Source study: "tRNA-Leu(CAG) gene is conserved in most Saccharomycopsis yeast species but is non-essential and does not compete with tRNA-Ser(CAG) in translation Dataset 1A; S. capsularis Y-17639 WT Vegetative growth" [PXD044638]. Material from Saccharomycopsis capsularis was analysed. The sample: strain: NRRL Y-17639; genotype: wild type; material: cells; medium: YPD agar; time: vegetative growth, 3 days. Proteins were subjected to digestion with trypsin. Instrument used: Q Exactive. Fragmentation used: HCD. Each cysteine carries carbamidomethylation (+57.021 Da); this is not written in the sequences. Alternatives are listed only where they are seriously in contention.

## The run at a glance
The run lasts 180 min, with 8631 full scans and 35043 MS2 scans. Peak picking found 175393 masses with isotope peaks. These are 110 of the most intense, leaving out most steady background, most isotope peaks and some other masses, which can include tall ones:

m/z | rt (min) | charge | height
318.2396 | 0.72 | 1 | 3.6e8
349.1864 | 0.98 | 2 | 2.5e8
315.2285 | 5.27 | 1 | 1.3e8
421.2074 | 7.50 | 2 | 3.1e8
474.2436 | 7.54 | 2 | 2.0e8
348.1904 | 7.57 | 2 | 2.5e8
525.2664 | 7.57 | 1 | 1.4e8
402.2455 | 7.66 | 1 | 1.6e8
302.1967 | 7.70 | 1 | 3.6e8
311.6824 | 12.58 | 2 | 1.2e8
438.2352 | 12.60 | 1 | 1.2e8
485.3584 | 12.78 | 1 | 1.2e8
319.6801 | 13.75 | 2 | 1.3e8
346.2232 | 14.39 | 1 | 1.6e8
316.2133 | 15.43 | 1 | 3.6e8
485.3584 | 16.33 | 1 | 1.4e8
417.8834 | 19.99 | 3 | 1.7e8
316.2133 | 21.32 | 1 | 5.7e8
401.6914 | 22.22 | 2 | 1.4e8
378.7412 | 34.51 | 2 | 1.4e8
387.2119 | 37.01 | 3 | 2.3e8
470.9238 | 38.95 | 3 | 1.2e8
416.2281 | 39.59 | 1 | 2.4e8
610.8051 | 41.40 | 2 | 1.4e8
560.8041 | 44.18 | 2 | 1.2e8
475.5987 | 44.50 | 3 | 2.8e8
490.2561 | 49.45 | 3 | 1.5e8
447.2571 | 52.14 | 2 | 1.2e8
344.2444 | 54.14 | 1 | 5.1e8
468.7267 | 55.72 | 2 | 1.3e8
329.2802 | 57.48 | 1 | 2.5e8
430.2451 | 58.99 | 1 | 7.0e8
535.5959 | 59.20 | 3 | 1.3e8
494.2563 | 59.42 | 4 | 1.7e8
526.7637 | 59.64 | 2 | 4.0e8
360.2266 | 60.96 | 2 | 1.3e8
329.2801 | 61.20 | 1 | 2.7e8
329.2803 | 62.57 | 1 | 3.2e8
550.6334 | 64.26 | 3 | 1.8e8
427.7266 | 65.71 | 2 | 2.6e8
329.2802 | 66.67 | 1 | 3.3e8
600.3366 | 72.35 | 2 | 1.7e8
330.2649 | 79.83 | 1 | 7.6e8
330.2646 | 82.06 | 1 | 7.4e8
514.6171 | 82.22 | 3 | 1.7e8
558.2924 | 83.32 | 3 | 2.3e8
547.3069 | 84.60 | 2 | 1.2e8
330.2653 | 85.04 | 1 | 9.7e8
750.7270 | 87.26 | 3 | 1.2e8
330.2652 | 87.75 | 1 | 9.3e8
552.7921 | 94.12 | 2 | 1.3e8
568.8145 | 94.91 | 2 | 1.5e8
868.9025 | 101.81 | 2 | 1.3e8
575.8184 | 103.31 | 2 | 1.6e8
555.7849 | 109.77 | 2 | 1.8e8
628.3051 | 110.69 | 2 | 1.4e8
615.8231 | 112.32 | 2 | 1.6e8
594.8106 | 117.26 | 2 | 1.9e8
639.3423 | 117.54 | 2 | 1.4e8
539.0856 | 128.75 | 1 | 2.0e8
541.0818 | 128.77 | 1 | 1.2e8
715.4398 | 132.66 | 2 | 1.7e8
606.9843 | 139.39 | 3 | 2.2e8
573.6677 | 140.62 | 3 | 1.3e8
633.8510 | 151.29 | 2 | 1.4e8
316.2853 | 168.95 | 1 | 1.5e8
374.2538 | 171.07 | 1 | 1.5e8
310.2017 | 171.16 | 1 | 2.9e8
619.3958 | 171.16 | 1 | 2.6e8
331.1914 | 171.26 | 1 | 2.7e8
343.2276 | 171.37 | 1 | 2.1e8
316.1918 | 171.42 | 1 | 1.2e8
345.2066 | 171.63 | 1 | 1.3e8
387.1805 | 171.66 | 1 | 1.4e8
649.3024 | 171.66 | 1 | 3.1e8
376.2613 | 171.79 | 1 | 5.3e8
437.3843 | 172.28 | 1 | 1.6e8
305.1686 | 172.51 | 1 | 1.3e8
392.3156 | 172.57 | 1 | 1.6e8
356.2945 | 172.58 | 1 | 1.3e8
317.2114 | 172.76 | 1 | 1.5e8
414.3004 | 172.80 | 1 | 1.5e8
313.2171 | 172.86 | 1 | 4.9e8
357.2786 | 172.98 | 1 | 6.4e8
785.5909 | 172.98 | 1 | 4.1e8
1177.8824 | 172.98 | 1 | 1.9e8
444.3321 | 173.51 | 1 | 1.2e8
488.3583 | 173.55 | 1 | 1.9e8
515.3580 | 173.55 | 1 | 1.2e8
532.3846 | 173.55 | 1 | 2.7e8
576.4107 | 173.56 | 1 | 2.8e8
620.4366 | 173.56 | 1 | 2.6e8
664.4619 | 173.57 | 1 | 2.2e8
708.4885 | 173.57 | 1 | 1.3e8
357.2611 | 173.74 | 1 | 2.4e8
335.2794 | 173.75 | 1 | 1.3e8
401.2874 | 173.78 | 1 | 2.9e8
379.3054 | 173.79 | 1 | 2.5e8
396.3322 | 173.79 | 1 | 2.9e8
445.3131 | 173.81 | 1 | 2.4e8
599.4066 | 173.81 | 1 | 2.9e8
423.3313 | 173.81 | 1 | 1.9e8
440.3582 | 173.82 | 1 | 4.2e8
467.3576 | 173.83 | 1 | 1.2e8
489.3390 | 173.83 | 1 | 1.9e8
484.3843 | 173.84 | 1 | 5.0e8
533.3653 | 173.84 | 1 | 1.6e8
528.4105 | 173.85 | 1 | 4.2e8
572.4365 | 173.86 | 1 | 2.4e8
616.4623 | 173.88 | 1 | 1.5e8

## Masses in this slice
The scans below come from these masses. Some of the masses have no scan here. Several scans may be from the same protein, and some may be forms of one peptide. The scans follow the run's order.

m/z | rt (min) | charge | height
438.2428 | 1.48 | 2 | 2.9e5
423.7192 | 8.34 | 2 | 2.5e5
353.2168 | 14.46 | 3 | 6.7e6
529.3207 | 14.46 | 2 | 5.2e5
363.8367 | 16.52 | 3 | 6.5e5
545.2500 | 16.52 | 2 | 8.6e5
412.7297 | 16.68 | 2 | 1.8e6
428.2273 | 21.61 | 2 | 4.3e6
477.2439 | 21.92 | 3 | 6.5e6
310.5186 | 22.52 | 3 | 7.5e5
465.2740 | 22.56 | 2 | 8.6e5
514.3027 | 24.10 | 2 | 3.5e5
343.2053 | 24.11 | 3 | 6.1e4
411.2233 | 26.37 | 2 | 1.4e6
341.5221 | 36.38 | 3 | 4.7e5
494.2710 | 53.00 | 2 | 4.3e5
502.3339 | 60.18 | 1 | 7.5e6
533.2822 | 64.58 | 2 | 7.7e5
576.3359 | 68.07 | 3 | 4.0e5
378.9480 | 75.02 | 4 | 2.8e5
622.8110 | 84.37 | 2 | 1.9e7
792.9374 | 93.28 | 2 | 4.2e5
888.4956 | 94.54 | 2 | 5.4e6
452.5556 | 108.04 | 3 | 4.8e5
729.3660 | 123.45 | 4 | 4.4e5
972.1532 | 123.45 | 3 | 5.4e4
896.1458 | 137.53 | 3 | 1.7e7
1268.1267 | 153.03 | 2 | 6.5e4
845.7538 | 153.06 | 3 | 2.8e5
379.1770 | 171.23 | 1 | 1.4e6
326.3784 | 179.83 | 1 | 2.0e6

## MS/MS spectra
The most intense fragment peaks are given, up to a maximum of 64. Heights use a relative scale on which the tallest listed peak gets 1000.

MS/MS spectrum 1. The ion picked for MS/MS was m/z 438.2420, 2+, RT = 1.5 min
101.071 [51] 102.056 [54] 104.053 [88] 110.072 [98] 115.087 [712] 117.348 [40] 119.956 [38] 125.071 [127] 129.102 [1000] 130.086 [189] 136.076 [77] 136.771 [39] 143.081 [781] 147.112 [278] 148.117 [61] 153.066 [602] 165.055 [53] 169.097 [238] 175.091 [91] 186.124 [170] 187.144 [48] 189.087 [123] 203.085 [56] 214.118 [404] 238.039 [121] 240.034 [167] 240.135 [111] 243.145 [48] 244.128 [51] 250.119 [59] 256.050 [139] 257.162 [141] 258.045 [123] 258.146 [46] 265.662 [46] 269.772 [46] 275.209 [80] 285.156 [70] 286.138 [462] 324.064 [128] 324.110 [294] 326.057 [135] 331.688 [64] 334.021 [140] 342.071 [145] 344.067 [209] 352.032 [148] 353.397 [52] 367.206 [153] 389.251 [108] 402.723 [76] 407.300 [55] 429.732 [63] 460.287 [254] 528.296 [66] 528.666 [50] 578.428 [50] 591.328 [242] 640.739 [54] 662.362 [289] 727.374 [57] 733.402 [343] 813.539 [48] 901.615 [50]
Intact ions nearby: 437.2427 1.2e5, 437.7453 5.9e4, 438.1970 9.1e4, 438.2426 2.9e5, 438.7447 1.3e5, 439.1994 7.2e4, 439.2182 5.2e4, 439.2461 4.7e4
Proposed sequence: AAAAMAGGKK - 99%
Annotation: immonium M at 104.053 | a2 at 115.087 | b2-H2O at 125.071 | y1-H2O at 129.102 | y1-NH3 at 130.086 | b2 at 143.081 | y1 at 147.112 | y1+i at 148.117 | internal AM-CO at 175.091 | a3 at 186.124 | internal AM at 203.085 | b3 at 214.118 | internal GGK at 243.145 | a4 at 257.162 | y2 at 275.209 | b4 at 285.156 | y7^2 at 331.688 | y8^2 at 367.206 | y4 at 389.251 | y9^2 at 402.723 | prec-NH3^2 at 429.732 | y5 at 460.287 | y6 at 591.328 | y7 at 662.362 | y8 at 733.402

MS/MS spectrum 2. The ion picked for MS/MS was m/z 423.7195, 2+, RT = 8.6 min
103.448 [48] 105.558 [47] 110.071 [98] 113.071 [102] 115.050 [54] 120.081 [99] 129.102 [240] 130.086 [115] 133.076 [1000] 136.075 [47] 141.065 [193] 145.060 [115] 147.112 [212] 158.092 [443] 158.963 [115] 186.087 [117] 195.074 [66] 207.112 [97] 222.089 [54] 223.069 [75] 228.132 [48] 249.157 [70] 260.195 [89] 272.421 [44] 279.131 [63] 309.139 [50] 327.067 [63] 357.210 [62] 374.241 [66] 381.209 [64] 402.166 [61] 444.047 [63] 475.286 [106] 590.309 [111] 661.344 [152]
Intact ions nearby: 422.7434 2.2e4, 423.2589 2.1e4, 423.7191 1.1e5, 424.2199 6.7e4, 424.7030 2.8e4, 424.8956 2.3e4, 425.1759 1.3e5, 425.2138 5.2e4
Proposed sequence: NAAESNLK - 98%
Annotation: y1-H2O at 129.102 | y1-NH3 at 130.086 | y1 at 147.112 | a2 at 158.092 | b2 at 186.087 | y2 at 260.195 | y3-NH3 at 357.210 | y3 at 374.241 | y5 at 590.309 | y6 at 661.344

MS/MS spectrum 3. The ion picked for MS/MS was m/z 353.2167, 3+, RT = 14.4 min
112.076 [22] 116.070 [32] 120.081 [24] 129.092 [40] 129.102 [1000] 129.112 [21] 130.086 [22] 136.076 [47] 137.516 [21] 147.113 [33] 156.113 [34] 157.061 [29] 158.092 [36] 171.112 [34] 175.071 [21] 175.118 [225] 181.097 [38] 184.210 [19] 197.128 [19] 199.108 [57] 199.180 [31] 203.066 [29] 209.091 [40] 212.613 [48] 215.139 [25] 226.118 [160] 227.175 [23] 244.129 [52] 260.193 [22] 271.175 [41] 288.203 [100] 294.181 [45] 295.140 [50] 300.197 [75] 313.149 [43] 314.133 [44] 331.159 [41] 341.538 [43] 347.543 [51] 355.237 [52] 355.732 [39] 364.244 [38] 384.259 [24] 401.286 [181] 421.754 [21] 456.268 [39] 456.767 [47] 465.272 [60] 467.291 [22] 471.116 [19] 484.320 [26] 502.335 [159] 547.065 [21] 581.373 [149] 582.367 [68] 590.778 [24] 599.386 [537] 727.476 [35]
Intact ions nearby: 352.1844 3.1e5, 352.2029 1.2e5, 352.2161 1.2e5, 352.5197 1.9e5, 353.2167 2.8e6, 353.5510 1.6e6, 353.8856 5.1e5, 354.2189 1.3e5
Proposed sequence: KSDKPTLIR - 99%
Annotation: immonium R at 129.112 | y1-NH3 at 158.092 | internal SD-CO at 175.071 | y1 at 175.118 | internal TL-H2O at 197.128 | b2-NH3 at 199.108 | internal LI-CO at 199.180 | internal SD at 203.066 | internal TL at 215.139 | internal LI at 227.175 | internal DK at 244.129 | y2-NH3 at 271.175 | y2 at 288.203 | y5^2 at 300.197 | b3-H2O at 313.149 | b3-NH3 at 314.133 | b3 at 331.159 | prec-NH3^3 at 347.543 | y6-H2O^2 at 355.237 | y6-NH3^2 at 355.732 | y6^2 at 364.244 | y3-NH3 at 384.259 | y3 at 401.286 | y7^2 at 421.754 | y8-H2O^2 at 456.268 | y8^2 at 465.272 | y4-H2O at 484.320 | y4 at 502.335 | y5-H2O at 581.373 | y5 at 599.386 | y6 at 727.476

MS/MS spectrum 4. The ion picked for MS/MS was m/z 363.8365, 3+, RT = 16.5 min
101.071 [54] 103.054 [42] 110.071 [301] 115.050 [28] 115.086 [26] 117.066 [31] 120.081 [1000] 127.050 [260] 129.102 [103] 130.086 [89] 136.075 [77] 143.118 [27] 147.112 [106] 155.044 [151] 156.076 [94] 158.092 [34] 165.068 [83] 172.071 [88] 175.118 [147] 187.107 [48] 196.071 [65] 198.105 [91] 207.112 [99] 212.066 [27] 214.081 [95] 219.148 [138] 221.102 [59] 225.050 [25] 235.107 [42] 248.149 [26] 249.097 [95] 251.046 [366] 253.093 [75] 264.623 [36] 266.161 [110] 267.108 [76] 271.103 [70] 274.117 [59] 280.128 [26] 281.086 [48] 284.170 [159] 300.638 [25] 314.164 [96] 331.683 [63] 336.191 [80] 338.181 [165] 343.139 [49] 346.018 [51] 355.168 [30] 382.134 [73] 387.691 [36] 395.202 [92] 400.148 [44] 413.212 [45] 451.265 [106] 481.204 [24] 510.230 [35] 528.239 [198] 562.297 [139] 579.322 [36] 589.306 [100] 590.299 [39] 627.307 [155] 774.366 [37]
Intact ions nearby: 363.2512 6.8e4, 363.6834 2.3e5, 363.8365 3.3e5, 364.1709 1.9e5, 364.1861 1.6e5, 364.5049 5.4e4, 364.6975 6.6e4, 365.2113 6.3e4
Proposed sequence: GNGSFVDEHK - 99%
Annotation: immonium H at 110.071 | immonium F at 120.081 | y1-H2O at 129.102 | y1-NH3 at 130.086 | y1 at 147.112 | b2-NH3 at 155.044 | b2 at 172.071 | y3-H2O^2 at 198.105 | y3^2 at 207.112 | b3-NH3 at 212.066 | internal SF at 235.107 | internal EH-H2O at 249.097 | y4^2 at 264.623 | y2-H2O at 266.161 | internal EH at 267.108 | y2 at 284.170 | internal DEH at 382.134 | y6^2 at 387.691 | y3-H2O at 395.202 | y3 at 413.212 | internal VDEH at 481.204 | y4-H2O at 510.230 | y4 at 528.239 | y5 at 627.307

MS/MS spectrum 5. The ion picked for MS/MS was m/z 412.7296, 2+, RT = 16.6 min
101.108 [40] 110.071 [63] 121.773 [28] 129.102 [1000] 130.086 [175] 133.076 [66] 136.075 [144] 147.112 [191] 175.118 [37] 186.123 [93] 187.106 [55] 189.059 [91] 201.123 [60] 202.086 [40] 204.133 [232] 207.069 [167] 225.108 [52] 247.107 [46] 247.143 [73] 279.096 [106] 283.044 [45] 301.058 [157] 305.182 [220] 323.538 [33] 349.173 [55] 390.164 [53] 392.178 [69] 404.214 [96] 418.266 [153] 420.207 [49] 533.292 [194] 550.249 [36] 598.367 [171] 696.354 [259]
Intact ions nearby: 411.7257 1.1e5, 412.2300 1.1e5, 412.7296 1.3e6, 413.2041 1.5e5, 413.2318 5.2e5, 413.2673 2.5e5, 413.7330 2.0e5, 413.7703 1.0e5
Proposed sequence: KYDLTGK - 99%
Annotation: a1 at 101.108 | y1-H2O at 129.102 | y1-NH3 at 130.086 | immonium Y at 136.075 | y1 at 147.112 | y2-H2O at 186.123 | y2-NH3 at 187.106 | y4-NH3^2 at 201.123 | y2 at 204.133 | internal YD at 279.096 | y3 at 305.182 | b3-NH3 at 390.164 | internal YDL at 392.178 | prec-NH3^2 at 404.214 | y4 at 418.266 | y5 at 533.292 | y6 at 696.354

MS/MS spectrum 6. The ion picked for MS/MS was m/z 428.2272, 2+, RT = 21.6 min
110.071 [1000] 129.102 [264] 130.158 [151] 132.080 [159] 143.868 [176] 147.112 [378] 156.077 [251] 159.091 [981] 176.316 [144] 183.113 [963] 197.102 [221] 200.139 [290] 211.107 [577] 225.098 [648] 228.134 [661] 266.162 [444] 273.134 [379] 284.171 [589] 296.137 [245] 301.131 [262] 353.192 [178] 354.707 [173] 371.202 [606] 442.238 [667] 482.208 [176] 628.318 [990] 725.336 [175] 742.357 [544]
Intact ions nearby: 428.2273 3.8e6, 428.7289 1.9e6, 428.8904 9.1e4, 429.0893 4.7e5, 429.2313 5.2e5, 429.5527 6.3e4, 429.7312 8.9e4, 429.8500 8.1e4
Proposed sequence: LNWASHK - 99%
Annotation: immonium H at 110.071 | y1-H2O at 129.102 | y1 at 147.112 | immonium W at 159.091 | internal SH-CO at 197.102 | a2 at 200.139 | b2-NH3 at 211.107 | internal SH at 225.098 | b2 at 228.134 | y2-H2O at 266.162 | y2 at 284.171 | y3-H2O at 353.192 | y3 at 371.202 | y4 at 442.238 | y5 at 628.318 | y6-NH3 at 725.336 | y6 at 742.357

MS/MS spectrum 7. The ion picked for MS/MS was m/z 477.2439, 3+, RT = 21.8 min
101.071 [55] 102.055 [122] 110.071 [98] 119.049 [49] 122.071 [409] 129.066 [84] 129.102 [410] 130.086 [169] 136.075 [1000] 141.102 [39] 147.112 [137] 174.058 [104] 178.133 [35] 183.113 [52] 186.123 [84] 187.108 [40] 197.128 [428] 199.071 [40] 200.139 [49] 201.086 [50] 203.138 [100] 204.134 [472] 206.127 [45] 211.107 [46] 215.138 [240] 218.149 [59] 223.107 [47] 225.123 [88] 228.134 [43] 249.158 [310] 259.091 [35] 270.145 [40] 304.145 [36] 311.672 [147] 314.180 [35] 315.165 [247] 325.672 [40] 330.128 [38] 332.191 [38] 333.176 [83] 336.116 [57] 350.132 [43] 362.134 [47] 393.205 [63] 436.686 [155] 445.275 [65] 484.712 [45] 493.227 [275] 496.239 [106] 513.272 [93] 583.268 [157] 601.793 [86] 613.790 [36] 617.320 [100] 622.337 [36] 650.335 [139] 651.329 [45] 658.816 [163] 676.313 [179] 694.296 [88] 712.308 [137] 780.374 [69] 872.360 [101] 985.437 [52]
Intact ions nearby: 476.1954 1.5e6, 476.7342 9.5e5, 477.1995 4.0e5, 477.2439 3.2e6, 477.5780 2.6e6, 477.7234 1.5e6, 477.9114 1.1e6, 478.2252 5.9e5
Proposed sequence: LNERHYGDLQGK - 99%
Annotation: immonium Q at 101.071 | immonium E at 102.055 | immonium H at 110.071 | y1-H2O at 129.102 | y1-NH3 at 130.086 | immonium Y at 136.075 | y1 at 147.112 | y2-H2O at 186.123 | y2-NH3 at 187.108 | a2 at 200.139 | y2 at 204.134 | b2-NH3 at 211.107 | b2 at 228.134 | y3-H2O at 314.180 | y3-NH3 at 315.165 | b5^2 at 325.672 | y3 at 332.191 | internal YGD at 336.116 | y4 at 445.275 | b8-NH3^2 at 484.712 | b8^2 at 493.227 | b4-NH3 at 496.239 | b4 at 513.272 | y10^2 at 601.793 | b10^2 at 613.790 | y6 at 617.320 | a5 at 622.337 | b5 at 650.335 | y11^2 at 658.816 | y7 at 780.374 | b8 at 985.437

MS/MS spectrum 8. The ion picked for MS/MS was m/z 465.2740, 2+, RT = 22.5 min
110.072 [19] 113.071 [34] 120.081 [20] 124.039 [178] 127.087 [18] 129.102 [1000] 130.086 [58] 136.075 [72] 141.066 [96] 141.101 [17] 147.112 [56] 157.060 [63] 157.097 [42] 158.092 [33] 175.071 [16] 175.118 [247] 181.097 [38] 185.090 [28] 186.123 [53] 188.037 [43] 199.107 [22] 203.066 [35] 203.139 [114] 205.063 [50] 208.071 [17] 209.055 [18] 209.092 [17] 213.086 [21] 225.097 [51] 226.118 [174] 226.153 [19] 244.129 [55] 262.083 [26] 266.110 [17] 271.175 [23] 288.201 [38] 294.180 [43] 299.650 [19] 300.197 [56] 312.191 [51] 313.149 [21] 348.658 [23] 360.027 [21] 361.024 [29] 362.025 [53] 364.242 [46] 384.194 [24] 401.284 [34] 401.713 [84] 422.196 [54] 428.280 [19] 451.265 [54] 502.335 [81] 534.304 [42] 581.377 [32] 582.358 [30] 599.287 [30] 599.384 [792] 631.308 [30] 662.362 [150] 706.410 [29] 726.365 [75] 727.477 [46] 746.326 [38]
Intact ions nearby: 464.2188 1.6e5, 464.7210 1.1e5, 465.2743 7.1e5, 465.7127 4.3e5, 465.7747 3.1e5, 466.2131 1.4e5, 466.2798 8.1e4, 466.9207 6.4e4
Relative to scan 3, the neutral mass is about 128.09 Da lighter. Recurring here: scan 3's y1, y2, y3, y4, y5, y5^2, y6 and y6^2. Moved by the same mass: that scan's b3 to 203.066 (b2 here).
Proposed sequence: SDKPTLIR - 99%
Annotation: y1-NH3 at 158.092 | a2 at 175.071 | y1 at 175.118 | b2 at 203.066 | y2-NH3 at 271.175 | y2 at 288.201 | internal PTL-H2O at 294.180 | y5^2 at 300.197 | internal PTL at 312.191 | b3-H2O at 313.149 | y6^2 at 364.242 | y3 at 401.284 | y4 at 502.335 | y5-H2O at 581.377 | y5-NH3 at 582.358 | y5 at 599.384 | y6 at 727.477

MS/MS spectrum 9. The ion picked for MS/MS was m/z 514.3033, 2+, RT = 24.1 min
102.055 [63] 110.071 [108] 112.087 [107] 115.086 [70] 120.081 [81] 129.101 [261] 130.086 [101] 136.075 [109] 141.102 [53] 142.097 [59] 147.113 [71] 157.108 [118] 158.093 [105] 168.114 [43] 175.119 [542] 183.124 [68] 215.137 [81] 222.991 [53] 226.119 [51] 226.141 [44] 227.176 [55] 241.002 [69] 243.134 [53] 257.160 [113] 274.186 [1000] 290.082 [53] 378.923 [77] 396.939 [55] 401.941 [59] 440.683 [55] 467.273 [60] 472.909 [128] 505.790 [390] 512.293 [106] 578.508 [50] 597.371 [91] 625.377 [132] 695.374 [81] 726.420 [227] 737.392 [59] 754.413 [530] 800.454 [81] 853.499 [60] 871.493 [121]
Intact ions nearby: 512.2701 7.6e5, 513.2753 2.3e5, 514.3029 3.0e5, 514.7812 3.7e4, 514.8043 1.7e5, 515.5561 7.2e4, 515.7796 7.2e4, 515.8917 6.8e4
Proposed sequence: RAGQVLEVR - 99%
Annotation: immonium E at 102.055 | immonium R-NH3 at 112.087 | y1-H2O at 157.108 | y1-NH3 at 158.093 | y1 at 175.119 | internal LE-CO at 215.137 | internal LE at 243.134 | y2-NH3 at 257.160 | y2 at 274.186 | prec-NH3^2 at 505.790 | b5 at 512.293 | y5-H2O at 597.371 | b6 at 625.377 | y6-NH3 at 726.420 | b7-NH3 at 737.392 | b7 at 754.413 | y7 at 800.454 | b8 at 853.499 | y8 at 871.493

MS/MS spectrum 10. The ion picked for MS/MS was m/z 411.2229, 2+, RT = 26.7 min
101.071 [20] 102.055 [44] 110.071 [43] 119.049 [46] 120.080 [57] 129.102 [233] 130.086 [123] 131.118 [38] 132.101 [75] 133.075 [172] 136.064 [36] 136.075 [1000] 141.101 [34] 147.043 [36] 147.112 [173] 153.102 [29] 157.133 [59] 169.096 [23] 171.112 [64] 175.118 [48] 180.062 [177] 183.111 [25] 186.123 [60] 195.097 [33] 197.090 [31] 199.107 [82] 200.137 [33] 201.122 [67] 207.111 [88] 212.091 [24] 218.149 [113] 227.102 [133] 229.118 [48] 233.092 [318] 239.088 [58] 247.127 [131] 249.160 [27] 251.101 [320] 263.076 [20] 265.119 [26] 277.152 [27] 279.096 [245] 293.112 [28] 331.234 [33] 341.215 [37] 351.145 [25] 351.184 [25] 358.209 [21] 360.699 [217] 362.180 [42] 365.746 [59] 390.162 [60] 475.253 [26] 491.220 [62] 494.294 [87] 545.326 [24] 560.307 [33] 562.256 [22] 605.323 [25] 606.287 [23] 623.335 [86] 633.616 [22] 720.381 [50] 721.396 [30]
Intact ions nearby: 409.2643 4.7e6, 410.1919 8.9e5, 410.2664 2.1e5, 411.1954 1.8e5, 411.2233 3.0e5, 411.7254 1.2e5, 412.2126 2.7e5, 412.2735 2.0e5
Proposed sequence: TPEYLAK - 99%
Annotation: immonium E at 102.055 | y1-H2O at 129.102 | y1-NH3 at 130.086 | immonium Y at 136.075 | y1 at 147.112 | a2 at 171.112 | b2 at 199.107 | y2-H2O at 200.137 | y2-NH3 at 201.122 | y2 at 218.149 | y3 at 331.234 | y6^2 at 360.699 | internal PEY at 390.162 | b4 at 491.220 | y4 at 494.294 | y5-H2O at 605.323 | y5 at 623.335 | y6 at 720.381

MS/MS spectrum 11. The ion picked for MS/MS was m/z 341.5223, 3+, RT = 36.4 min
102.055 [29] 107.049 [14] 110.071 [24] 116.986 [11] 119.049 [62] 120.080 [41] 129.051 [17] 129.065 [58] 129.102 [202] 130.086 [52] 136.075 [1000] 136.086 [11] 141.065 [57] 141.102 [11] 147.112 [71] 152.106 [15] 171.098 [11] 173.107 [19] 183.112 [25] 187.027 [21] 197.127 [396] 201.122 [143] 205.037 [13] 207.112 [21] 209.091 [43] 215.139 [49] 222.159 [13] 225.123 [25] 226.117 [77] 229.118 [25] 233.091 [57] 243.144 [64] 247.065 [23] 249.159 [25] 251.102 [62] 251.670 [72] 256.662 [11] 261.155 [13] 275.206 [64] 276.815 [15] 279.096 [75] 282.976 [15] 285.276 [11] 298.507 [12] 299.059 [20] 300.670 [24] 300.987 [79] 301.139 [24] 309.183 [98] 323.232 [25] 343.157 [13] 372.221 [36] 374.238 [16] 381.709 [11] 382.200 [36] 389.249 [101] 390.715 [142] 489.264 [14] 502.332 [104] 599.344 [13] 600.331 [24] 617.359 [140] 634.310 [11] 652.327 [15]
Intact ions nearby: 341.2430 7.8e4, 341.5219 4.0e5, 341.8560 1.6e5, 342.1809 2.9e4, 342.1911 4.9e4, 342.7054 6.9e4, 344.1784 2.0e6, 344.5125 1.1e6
Proposed sequence: ELYDLNKK - 99%
Annotation: a1 at 102.055 | y1-H2O at 129.102 | y1-NH3 at 130.086 | immonium Y at 136.075 | y1 at 147.112 | internal DL-CO at 201.122 | a2 at 215.139 | b2-H2O at 225.123 | internal DL at 229.118 | internal NK at 243.144 | internal YD-CO at 251.102 | y4^2 at 251.670 | y2 at 275.206 | internal YD at 279.096 | y7^3 at 298.507 | y5-NH3^2 at 300.670 | y5^2 at 309.183 | internal DLN at 343.157 | y3-NH3 at 372.221 | y6-H2O^2 at 381.709 | y6-NH3^2 at 382.200 | y3 at 389.249 | y6^2 at 390.715 | y4 at 502.332 | y5-H2O at 599.344 | y5-NH3 at 600.331 | y5 at 617.359 | b5 at 634.310

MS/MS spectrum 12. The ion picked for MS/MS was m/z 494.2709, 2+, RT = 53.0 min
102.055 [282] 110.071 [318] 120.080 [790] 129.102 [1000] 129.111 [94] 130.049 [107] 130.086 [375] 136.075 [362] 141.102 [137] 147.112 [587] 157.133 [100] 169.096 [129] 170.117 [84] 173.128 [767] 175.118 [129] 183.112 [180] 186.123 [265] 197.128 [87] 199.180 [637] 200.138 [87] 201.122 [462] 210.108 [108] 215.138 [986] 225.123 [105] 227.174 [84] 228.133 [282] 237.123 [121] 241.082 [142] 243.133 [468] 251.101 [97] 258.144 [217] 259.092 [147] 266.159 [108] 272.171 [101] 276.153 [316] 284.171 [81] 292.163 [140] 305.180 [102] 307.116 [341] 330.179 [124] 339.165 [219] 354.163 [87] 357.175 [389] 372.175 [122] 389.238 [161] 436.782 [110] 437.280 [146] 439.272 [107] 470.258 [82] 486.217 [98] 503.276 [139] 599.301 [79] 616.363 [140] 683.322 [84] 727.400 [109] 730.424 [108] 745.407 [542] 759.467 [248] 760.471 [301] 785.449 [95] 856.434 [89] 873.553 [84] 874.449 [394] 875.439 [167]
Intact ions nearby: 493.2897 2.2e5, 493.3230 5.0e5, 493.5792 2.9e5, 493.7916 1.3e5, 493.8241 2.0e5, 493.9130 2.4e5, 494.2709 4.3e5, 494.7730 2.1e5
Proposed sequence: IEELNLEK - 98%
Annotation: immonium E at 102.055 | y1-H2O at 129.102 | y1-NH3 at 130.086 | y1 at 147.112 | a2 at 215.138 | b2-H2O at 225.123 | b2 at 243.133 | y2-H2O at 258.144 | y2 at 276.153 | internal ELN-H2O at 339.165 | b3-H2O at 354.163 | internal ELN at 357.175 | b3 at 372.175 | y3 at 389.238 | internal ELNL at 470.258 | internal EELN at 486.217 | y4 at 503.276 | b5 at 599.301 | y5 at 616.363 | y6-H2O at 727.400 | y6 at 745.407 | y7-H2O at 856.434 | y7 at 874.449

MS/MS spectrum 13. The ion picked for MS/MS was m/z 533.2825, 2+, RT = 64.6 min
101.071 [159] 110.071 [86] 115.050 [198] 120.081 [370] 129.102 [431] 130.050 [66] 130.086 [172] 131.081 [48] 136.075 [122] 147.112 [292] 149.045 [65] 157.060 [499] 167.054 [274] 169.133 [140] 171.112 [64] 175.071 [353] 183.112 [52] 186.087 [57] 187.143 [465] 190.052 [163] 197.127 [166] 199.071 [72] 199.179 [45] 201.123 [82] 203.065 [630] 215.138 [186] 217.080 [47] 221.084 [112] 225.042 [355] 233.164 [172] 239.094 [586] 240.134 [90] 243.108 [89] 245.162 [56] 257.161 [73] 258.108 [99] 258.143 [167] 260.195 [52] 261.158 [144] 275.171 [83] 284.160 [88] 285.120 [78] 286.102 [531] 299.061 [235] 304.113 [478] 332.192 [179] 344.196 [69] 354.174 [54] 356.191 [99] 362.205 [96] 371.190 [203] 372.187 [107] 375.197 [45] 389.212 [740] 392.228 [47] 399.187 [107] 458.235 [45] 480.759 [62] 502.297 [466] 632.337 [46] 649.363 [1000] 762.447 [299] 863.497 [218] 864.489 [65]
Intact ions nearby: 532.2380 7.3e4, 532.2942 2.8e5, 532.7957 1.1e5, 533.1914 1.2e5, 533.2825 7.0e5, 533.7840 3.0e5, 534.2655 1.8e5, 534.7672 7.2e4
Proposed sequence: SDTLFLGGQK - 99%
Annotation: immonium Q at 101.071 | internal GG at 115.050 | immonium F at 120.081 | y1-H2O at 129.102 | y1-NH3 at 130.086 | y1 at 147.112 | internal LG at 171.112 | a2 at 175.071 | internal GQ at 186.087 | internal TL-CO at 187.143 | internal TL-H2O at 197.127 | internal DT-H2O at 199.071 | b2 at 203.065 | internal TL at 215.138 | internal DT at 217.080 | internal LF-CO at 233.164 | internal GGQ at 243.108 | y2-H2O at 257.161 | y2-NH3 at 258.143 | internal LF at 261.158 | y2 at 275.171 | b3-H2O at 286.102 | b3 at 304.113 | y3 at 332.192 | internal TLF-H2O at 344.196 | internal LGGQ at 356.191 | internal TLF at 362.205 | y4-NH3 at 372.187 | y4 at 389.212 | b4-H2O at 399.187 | y9-H2O^2 at 480.759 | y5 at 502.297 | y6-NH3 at 632.337 | y6 at 649.363 | y7 at 762.447 | y8 at 863.497

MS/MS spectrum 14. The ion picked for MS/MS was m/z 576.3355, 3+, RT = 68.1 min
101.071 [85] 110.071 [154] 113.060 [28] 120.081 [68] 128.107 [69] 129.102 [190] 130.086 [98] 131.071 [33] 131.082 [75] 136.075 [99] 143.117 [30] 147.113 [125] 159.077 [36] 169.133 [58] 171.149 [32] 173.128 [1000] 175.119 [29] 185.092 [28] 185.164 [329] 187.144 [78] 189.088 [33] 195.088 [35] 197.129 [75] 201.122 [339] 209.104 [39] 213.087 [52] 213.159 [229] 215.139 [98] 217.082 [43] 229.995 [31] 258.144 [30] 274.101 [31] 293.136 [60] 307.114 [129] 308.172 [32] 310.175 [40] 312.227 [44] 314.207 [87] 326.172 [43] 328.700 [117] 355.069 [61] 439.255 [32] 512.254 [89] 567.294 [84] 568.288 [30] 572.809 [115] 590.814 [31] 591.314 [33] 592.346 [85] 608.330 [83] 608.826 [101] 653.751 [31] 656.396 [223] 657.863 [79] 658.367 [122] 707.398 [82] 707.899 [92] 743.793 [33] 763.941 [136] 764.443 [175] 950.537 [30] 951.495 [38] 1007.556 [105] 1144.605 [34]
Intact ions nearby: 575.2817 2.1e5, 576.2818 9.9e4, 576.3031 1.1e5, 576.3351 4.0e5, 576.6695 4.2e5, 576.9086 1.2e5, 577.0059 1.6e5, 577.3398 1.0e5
Proposed sequence: TVLVVAHGNSLRGLYK - 99%
Annotation: immonium H at 110.071 | y1-H2O at 129.102 | y1-NH3 at 130.086 | immonium Y at 136.075 | y1 at 147.113 | a2 at 173.128 | internal VL-CO at 185.164 | internal HG at 195.088 | b2 at 201.122 | internal AH at 209.104 | internal VL at 213.159 | internal VAH at 308.172 | y2 at 310.175 | internal VLV at 312.227 | b3 at 314.207 | y10^2 at 572.809 | y11^2 at 608.330 | y12^2 at 657.863 | y12^2+i at 658.367 | y13^2 at 707.398 | y13^2+i at 707.899 | y14^2 at 763.941 | y14^2+i at 764.443 | y8 at 950.537 | y9 at 1007.556 | y10 at 1144.605

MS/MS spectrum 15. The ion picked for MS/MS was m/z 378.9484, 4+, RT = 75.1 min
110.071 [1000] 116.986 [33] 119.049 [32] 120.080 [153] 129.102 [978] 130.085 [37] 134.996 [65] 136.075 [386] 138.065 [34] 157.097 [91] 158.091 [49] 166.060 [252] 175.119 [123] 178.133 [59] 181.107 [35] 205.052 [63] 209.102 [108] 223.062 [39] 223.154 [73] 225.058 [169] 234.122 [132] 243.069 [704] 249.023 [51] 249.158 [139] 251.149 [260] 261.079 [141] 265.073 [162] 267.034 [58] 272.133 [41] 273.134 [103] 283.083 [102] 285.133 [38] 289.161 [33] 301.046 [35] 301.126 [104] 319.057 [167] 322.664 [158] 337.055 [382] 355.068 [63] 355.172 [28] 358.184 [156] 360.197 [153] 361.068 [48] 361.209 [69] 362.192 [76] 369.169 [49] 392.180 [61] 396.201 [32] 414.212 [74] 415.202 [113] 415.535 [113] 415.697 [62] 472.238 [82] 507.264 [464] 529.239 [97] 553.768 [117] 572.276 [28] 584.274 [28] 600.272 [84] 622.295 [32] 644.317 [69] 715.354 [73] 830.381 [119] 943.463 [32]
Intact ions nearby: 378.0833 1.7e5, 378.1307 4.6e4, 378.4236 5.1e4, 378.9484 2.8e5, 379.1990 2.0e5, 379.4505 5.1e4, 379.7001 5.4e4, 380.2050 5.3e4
Proposed sequence: GVIHYLDAHM(ox)VNK - 90%
Annotation: immonium H at 110.071 | a2 at 129.102 | y1-NH3 at 130.085 | immonium Y at 136.075 | b2 at 157.097 | internal AH-CO at 181.107 | internal AH at 209.102 | internal IH-CO at 223.154 | internal IH at 251.149 | y5^2 at 322.664 | y6^2 at 358.184 | internal YLD at 392.180 | internal IHY at 414.212 | y10^3 at 415.202 | y10^3+i at 415.535 | y7^2 at 415.697 | y8^2 at 472.238 | y4 at 507.264 | internal HYLD at 529.239 | y9^2 at 553.768 | y10^2 at 622.295 | y5 at 644.317 | y6 at 715.354 | y7 at 830.381 | y8 at 943.463

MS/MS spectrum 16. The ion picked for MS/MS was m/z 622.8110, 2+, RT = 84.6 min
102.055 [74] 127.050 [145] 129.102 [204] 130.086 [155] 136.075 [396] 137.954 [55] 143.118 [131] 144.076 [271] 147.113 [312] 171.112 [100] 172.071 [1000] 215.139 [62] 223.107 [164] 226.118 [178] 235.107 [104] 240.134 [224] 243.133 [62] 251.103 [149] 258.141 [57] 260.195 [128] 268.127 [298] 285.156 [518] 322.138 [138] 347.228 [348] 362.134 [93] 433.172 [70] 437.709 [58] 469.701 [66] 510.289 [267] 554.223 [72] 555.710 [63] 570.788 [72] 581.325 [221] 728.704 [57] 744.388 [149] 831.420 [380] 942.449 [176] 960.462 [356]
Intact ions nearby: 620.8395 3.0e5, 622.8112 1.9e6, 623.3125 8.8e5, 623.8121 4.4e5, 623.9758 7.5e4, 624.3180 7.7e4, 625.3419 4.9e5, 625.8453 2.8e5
Proposed sequence: NGLESYAYSLK - 99%
Annotation: immonium E at 102.055 | y1-H2O at 129.102 | y1-NH3 at 130.086 | immonium Y at 136.075 | internal GL-CO at 143.118 | a2 at 144.076 | y1 at 147.113 | internal GL at 171.112 | b2 at 172.071 | internal LE-CO at 215.139 | internal SY-CO at 223.107 | internal YA at 235.107 | internal LE at 243.133 | internal SY at 251.103 | y2 at 260.195 | b3-NH3 at 268.127 | b3 at 285.156 | internal SYA at 322.138 | y3 at 347.228 | y4 at 510.289 | y5 at 581.325 | y6 at 744.388 | y7 at 831.420 | y8-H2O at 942.449 | y8 at 960.462

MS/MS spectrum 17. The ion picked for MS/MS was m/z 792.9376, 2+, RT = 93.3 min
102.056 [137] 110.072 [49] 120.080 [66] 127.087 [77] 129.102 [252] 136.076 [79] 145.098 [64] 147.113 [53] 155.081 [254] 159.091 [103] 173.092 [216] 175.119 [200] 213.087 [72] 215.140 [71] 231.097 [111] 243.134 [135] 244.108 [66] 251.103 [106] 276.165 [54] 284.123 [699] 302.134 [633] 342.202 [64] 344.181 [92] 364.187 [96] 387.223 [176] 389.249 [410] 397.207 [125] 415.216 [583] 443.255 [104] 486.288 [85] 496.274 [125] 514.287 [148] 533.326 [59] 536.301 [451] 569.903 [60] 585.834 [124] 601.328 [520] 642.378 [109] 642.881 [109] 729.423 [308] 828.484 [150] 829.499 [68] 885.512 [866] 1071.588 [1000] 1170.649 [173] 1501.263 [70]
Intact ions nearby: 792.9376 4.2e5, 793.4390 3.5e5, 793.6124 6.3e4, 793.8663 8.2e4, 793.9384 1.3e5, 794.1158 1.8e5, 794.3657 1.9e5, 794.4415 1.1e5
Proposed sequence: ATELVWGVKPDLTR - 99%
Annotation: immonium E at 102.056 | a2 at 145.098 | b2-H2O at 155.081 | immonium W at 159.091 | b2 at 173.092 | y1 at 175.119 | internal PD at 213.087 | internal LT at 215.140 | internal TE at 231.097 | internal EL at 243.134 | internal WG at 244.108 | y2 at 276.165 | b3-H2O at 284.123 | b3 at 302.134 | internal ELV at 342.202 | internal TEL at 344.181 | a4 at 387.223 | y3 at 389.249 | b4-H2O at 397.207 | b4 at 415.216 | y8^2 at 443.255 | a5 at 486.288 | b5-H2O at 496.274 | b5 at 514.287 | y9^2 at 536.301 | y10^2 at 585.834 | y5 at 601.328 | y11^2 at 642.378 | y11^2+i at 642.881 | y6 at 729.423 | y7 at 828.484 | y8 at 885.512 | y9 at 1071.588 | y10 at 1170.649

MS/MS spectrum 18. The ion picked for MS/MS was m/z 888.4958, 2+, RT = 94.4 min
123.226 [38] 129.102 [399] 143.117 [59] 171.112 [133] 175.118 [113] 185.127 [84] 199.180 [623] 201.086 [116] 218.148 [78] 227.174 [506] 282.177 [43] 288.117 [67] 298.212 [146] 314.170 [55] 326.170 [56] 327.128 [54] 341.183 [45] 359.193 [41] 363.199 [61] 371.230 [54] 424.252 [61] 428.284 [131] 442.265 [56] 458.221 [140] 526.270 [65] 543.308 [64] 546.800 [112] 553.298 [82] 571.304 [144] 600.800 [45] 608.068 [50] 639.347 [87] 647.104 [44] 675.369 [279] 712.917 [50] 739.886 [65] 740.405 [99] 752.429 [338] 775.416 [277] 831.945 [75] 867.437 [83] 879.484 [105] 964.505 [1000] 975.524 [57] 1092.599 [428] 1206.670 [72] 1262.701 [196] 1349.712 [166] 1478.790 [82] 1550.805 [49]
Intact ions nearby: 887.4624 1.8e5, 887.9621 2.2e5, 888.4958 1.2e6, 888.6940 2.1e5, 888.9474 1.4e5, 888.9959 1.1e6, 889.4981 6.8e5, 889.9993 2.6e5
Proposed sequence: none found

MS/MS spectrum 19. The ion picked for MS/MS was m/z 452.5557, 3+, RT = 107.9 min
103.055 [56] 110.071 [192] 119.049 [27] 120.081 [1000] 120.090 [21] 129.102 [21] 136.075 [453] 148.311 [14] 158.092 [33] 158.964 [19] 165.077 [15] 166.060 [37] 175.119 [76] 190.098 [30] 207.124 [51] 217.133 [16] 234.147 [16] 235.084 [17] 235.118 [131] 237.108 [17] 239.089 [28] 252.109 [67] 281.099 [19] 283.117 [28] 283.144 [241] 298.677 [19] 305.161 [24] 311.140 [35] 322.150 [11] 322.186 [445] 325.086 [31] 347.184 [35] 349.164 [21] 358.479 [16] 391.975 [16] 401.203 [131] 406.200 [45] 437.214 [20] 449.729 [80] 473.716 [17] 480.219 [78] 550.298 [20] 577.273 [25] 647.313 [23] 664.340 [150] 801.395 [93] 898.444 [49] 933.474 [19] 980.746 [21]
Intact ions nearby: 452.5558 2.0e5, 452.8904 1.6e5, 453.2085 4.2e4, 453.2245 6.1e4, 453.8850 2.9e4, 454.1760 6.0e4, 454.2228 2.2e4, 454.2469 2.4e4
Proposed sequence: FYFPHNLDFR - 99%
Annotation: immonium H at 110.071 | immonium F at 120.081 | immonium Y at 136.075 | y1-NH3 at 158.092 | y1 at 175.119 | internal PH-CO at 207.124 | internal PH at 235.118 | internal HN at 252.109 | a2 at 283.144 | y2-NH3 at 305.161 | b2 at 311.140 | y2 at 322.186 | internal PHN at 349.164 | y6^2 at 401.203 | y3 at 437.214 | y7^2 at 449.729 | internal HNLD at 480.219 | y4 at 550.298 | internal PHNLD at 577.273 | y5-NH3 at 647.313 | y5 at 664.340 | y6 at 801.395 | y7 at 898.444

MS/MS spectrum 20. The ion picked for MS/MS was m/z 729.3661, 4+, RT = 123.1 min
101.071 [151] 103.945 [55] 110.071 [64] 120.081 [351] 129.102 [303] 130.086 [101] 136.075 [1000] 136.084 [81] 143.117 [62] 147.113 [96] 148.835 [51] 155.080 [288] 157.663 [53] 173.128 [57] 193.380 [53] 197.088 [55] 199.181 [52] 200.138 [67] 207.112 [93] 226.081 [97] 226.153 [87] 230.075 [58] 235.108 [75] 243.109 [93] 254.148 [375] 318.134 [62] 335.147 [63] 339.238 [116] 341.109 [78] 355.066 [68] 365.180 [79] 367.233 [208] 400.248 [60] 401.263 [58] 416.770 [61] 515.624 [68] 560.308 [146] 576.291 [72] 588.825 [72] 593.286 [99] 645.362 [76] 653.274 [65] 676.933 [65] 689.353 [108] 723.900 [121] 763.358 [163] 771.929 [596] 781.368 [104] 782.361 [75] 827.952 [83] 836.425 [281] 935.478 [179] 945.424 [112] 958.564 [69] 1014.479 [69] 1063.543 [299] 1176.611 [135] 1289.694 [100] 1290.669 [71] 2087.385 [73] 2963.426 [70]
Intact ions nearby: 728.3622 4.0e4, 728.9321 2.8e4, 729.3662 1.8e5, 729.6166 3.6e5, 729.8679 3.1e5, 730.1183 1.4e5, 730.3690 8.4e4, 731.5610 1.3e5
Proposed sequence: KSETFSTYADNQPGVLIQVFEGERAK - 90%
Annotation: immonium Q at 101.071 | immonium F at 120.081 | y1-H2O at 129.102 | y1-NH3 at 130.086 | immonium Y at 136.075 | y1 at 147.113 | internal PG at 155.080 | y2-H2O at 200.138 | internal FS-CO at 207.112 | internal DN at 230.075 | internal FS at 235.108 | internal NQ at 243.109 | internal PGV at 254.148 | internal PGVL at 367.233 | y5 at 560.308 | y10^2 at 588.825 | b5 at 593.286 | y11^2 at 645.362 | y6 at 689.353 | b7-H2O at 763.358 | y14^2 at 771.929 | b7 at 781.368 | y7 at 836.425 | y8 at 935.478 | y9 at 1063.543 | y10 at 1176.611 | y11 at 1289.694

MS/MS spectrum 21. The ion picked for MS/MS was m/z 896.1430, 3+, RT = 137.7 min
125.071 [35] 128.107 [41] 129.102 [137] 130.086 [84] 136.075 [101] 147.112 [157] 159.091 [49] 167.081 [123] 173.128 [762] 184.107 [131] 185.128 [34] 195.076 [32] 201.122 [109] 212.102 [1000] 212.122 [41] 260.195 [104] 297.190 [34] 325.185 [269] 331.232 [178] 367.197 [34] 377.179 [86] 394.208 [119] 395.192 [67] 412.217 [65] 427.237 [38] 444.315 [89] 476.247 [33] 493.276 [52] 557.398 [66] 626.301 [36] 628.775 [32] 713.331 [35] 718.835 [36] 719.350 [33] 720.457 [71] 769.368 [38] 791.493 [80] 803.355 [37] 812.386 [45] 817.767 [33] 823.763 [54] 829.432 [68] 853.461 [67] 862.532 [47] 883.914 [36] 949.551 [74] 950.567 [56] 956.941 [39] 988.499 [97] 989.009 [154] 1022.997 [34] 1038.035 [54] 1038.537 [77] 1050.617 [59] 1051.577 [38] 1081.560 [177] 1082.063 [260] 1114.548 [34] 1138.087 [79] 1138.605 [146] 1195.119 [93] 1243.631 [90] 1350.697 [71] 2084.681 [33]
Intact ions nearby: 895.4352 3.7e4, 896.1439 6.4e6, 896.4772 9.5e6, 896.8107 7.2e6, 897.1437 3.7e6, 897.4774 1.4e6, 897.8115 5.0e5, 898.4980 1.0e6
Proposed sequence: no peptide assigned

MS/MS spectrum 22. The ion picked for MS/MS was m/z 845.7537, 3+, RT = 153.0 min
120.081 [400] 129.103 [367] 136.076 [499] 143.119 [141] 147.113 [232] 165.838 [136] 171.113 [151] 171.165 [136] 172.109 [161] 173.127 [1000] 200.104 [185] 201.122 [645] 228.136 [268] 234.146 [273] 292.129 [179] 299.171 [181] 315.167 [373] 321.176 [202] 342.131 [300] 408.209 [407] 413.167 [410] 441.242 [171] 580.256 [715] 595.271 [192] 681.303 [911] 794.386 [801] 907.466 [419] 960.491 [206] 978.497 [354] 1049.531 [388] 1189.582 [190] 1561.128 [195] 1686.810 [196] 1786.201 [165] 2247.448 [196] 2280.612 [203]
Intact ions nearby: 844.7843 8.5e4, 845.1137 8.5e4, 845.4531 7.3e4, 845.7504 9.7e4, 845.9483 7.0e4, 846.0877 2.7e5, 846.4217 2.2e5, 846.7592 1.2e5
Proposed sequence: SINPDEAVAYGAAVQAAILTGDSSSK - 90%
Annotation: y1-H2O at 129.103 | immonium Y at 136.076 | internal AV-CO at 143.119 | y1 at 147.113 | internal AV at 171.113 | internal QA-CO at 172.109 | a2 at 173.127 | internal QA at 200.104 | b2 at 201.122 | internal IN at 228.136 | y2 at 234.146 | internal AYG at 292.129 | internal AVQ at 299.171 | b3 at 315.167 | y3 at 321.176 | internal PDE at 342.131 | y4 at 408.209 | internal PDEA at 413.167 | y6 at 580.256 | y7 at 681.303 | y8 at 794.386 | y9 at 907.466 | y10-H2O at 960.491 | y10 at 978.497 | y11 at 1049.531

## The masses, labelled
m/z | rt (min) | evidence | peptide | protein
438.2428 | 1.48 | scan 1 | AAAAMAGGKK | 40S ribosomal protein S25 (A0AAV5QNX9)
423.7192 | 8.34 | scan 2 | NAAESNLK | Aldehyde dehydrogenase 5, mitochondrial (A0AAV5QQU9)
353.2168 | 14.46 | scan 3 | KSDKPTLIR | Transketolase (A0AAV5QIC9)
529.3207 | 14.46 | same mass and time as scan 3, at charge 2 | KSDKPTLIR | Transketolase (A0AAV5QIC9)
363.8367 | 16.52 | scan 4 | GNGSFVDEHK | Dihydrolipoyl dehydrogenase (A0AAV5QH61)
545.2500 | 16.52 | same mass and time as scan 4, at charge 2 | GNGSFVDEHK | Dihydrolipoyl dehydrogenase (A0AAV5QH61)
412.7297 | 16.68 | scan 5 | KYDLTGK | INT6
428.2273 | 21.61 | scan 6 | LNWASHK | Pub1 protein (A0AAV5QLM4)
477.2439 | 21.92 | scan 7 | LNERHYGDLQGK | phosphoglycerate mutase (2,3-diphosphoglycerate-dependent) (A0AAV5QM16)
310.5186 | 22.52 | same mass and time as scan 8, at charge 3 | SDKPTLIR | Transketolase (A0AAV5QIC9)
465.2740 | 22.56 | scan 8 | SDKPTLIR | Transketolase (A0AAV5QIC9)
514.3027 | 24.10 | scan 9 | RAGQVLEVR | Vacuolar proton pump subunit B (A0AAV5QN39)
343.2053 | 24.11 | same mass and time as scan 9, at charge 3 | RAGQVLEVR | Vacuolar proton pump subunit B (A0AAV5QN39)
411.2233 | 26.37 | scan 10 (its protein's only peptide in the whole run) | TPEYLAK | Cullin (A0AAV5QLF8) (rests on one peptide)
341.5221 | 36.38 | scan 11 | ELYDLNKK | Vacuolar proton pump subunit B (A0AAV5QN39)
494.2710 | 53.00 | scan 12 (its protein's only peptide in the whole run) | IEELNLEK | Hsp70 family chaperone (A0AAV5QSQ6) (rests on one peptide)
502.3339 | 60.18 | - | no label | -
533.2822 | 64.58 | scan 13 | SDTLFLGGQK | T-complex protein 1 subunit alpha (A0AAV5QFC7)
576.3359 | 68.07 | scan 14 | TVLVVAHGNSLRGLYK | phosphoglycerate mutase (2,3-diphosphoglycerate-dependent) (A0AAV5QM16)
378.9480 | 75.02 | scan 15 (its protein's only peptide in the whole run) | GVIHYLDAHM(ox)VNK | Amine oxidase (A0AAV5QNJ5) (rests on one peptide)
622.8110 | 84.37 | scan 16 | NGLESYAYSLK | Heat shock protein 70 (A0AAV5QUU3)
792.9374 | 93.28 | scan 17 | ATELVWGVKPDLTR | Metallodipeptidase (A0AAV5QEC6)
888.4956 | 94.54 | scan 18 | no label | -
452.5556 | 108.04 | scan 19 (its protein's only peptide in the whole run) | FYFPHNLDFR | DNA-directed RNA polymerase (A0AAV5QUY0) (rests on one peptide)
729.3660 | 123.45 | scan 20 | KSETFSTYADNQPGVLIQVFEGERAK | Heat shock protein 70 (A0AAV5QUU3)
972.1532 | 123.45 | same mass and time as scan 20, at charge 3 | KSETFSTYADNQPGVLIQVFEGERAK | Heat shock protein 70 (A0AAV5QUU3)
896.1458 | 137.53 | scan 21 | no label | -
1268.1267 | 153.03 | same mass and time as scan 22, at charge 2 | SINPDEAVAYGAAVQAAILTGDSSSK | a variant or close relative of Heat shock protein 70 (A0AAV5QUU3)
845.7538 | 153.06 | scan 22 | SINPDEAVAYGAAVQAAILTGDSSSK | a variant or close relative of Heat shock protein 70 (A0AAV5QUU3)
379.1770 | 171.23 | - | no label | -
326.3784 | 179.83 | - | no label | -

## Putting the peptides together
- Scans 3 and 8: 2 peptides of Transketolase (DASC09_018820, A0AAV5QIC9, Saccharomycopsis crataegensis). These scans cover residues 233-241 of its 675 residues.
- Scans 7 and 14: 2 peptides of phosphoglycerate mutase (2,3-diphosphoglycerate-dependent) (DASC09_027150, A0AAV5QM16, Saccharomycopsis crataegensis). These scans cover residues 86-97 and 177-192 of its 249 residues.
- Scans 9 and 11: 2 peptides of Vacuolar proton pump subunit B (DASC09_032800, A0AAV5QN39, Saccharomycopsis crataegensis). These scans cover residues 9-16 and 65-73 of its 510 residues.
- Scans 16, 20 and 22: 3 peptides of Heat shock protein 70 (DASC09_056250, A0AAV5QUU3, Saccharomycopsis crataegensis) or of its close relatives.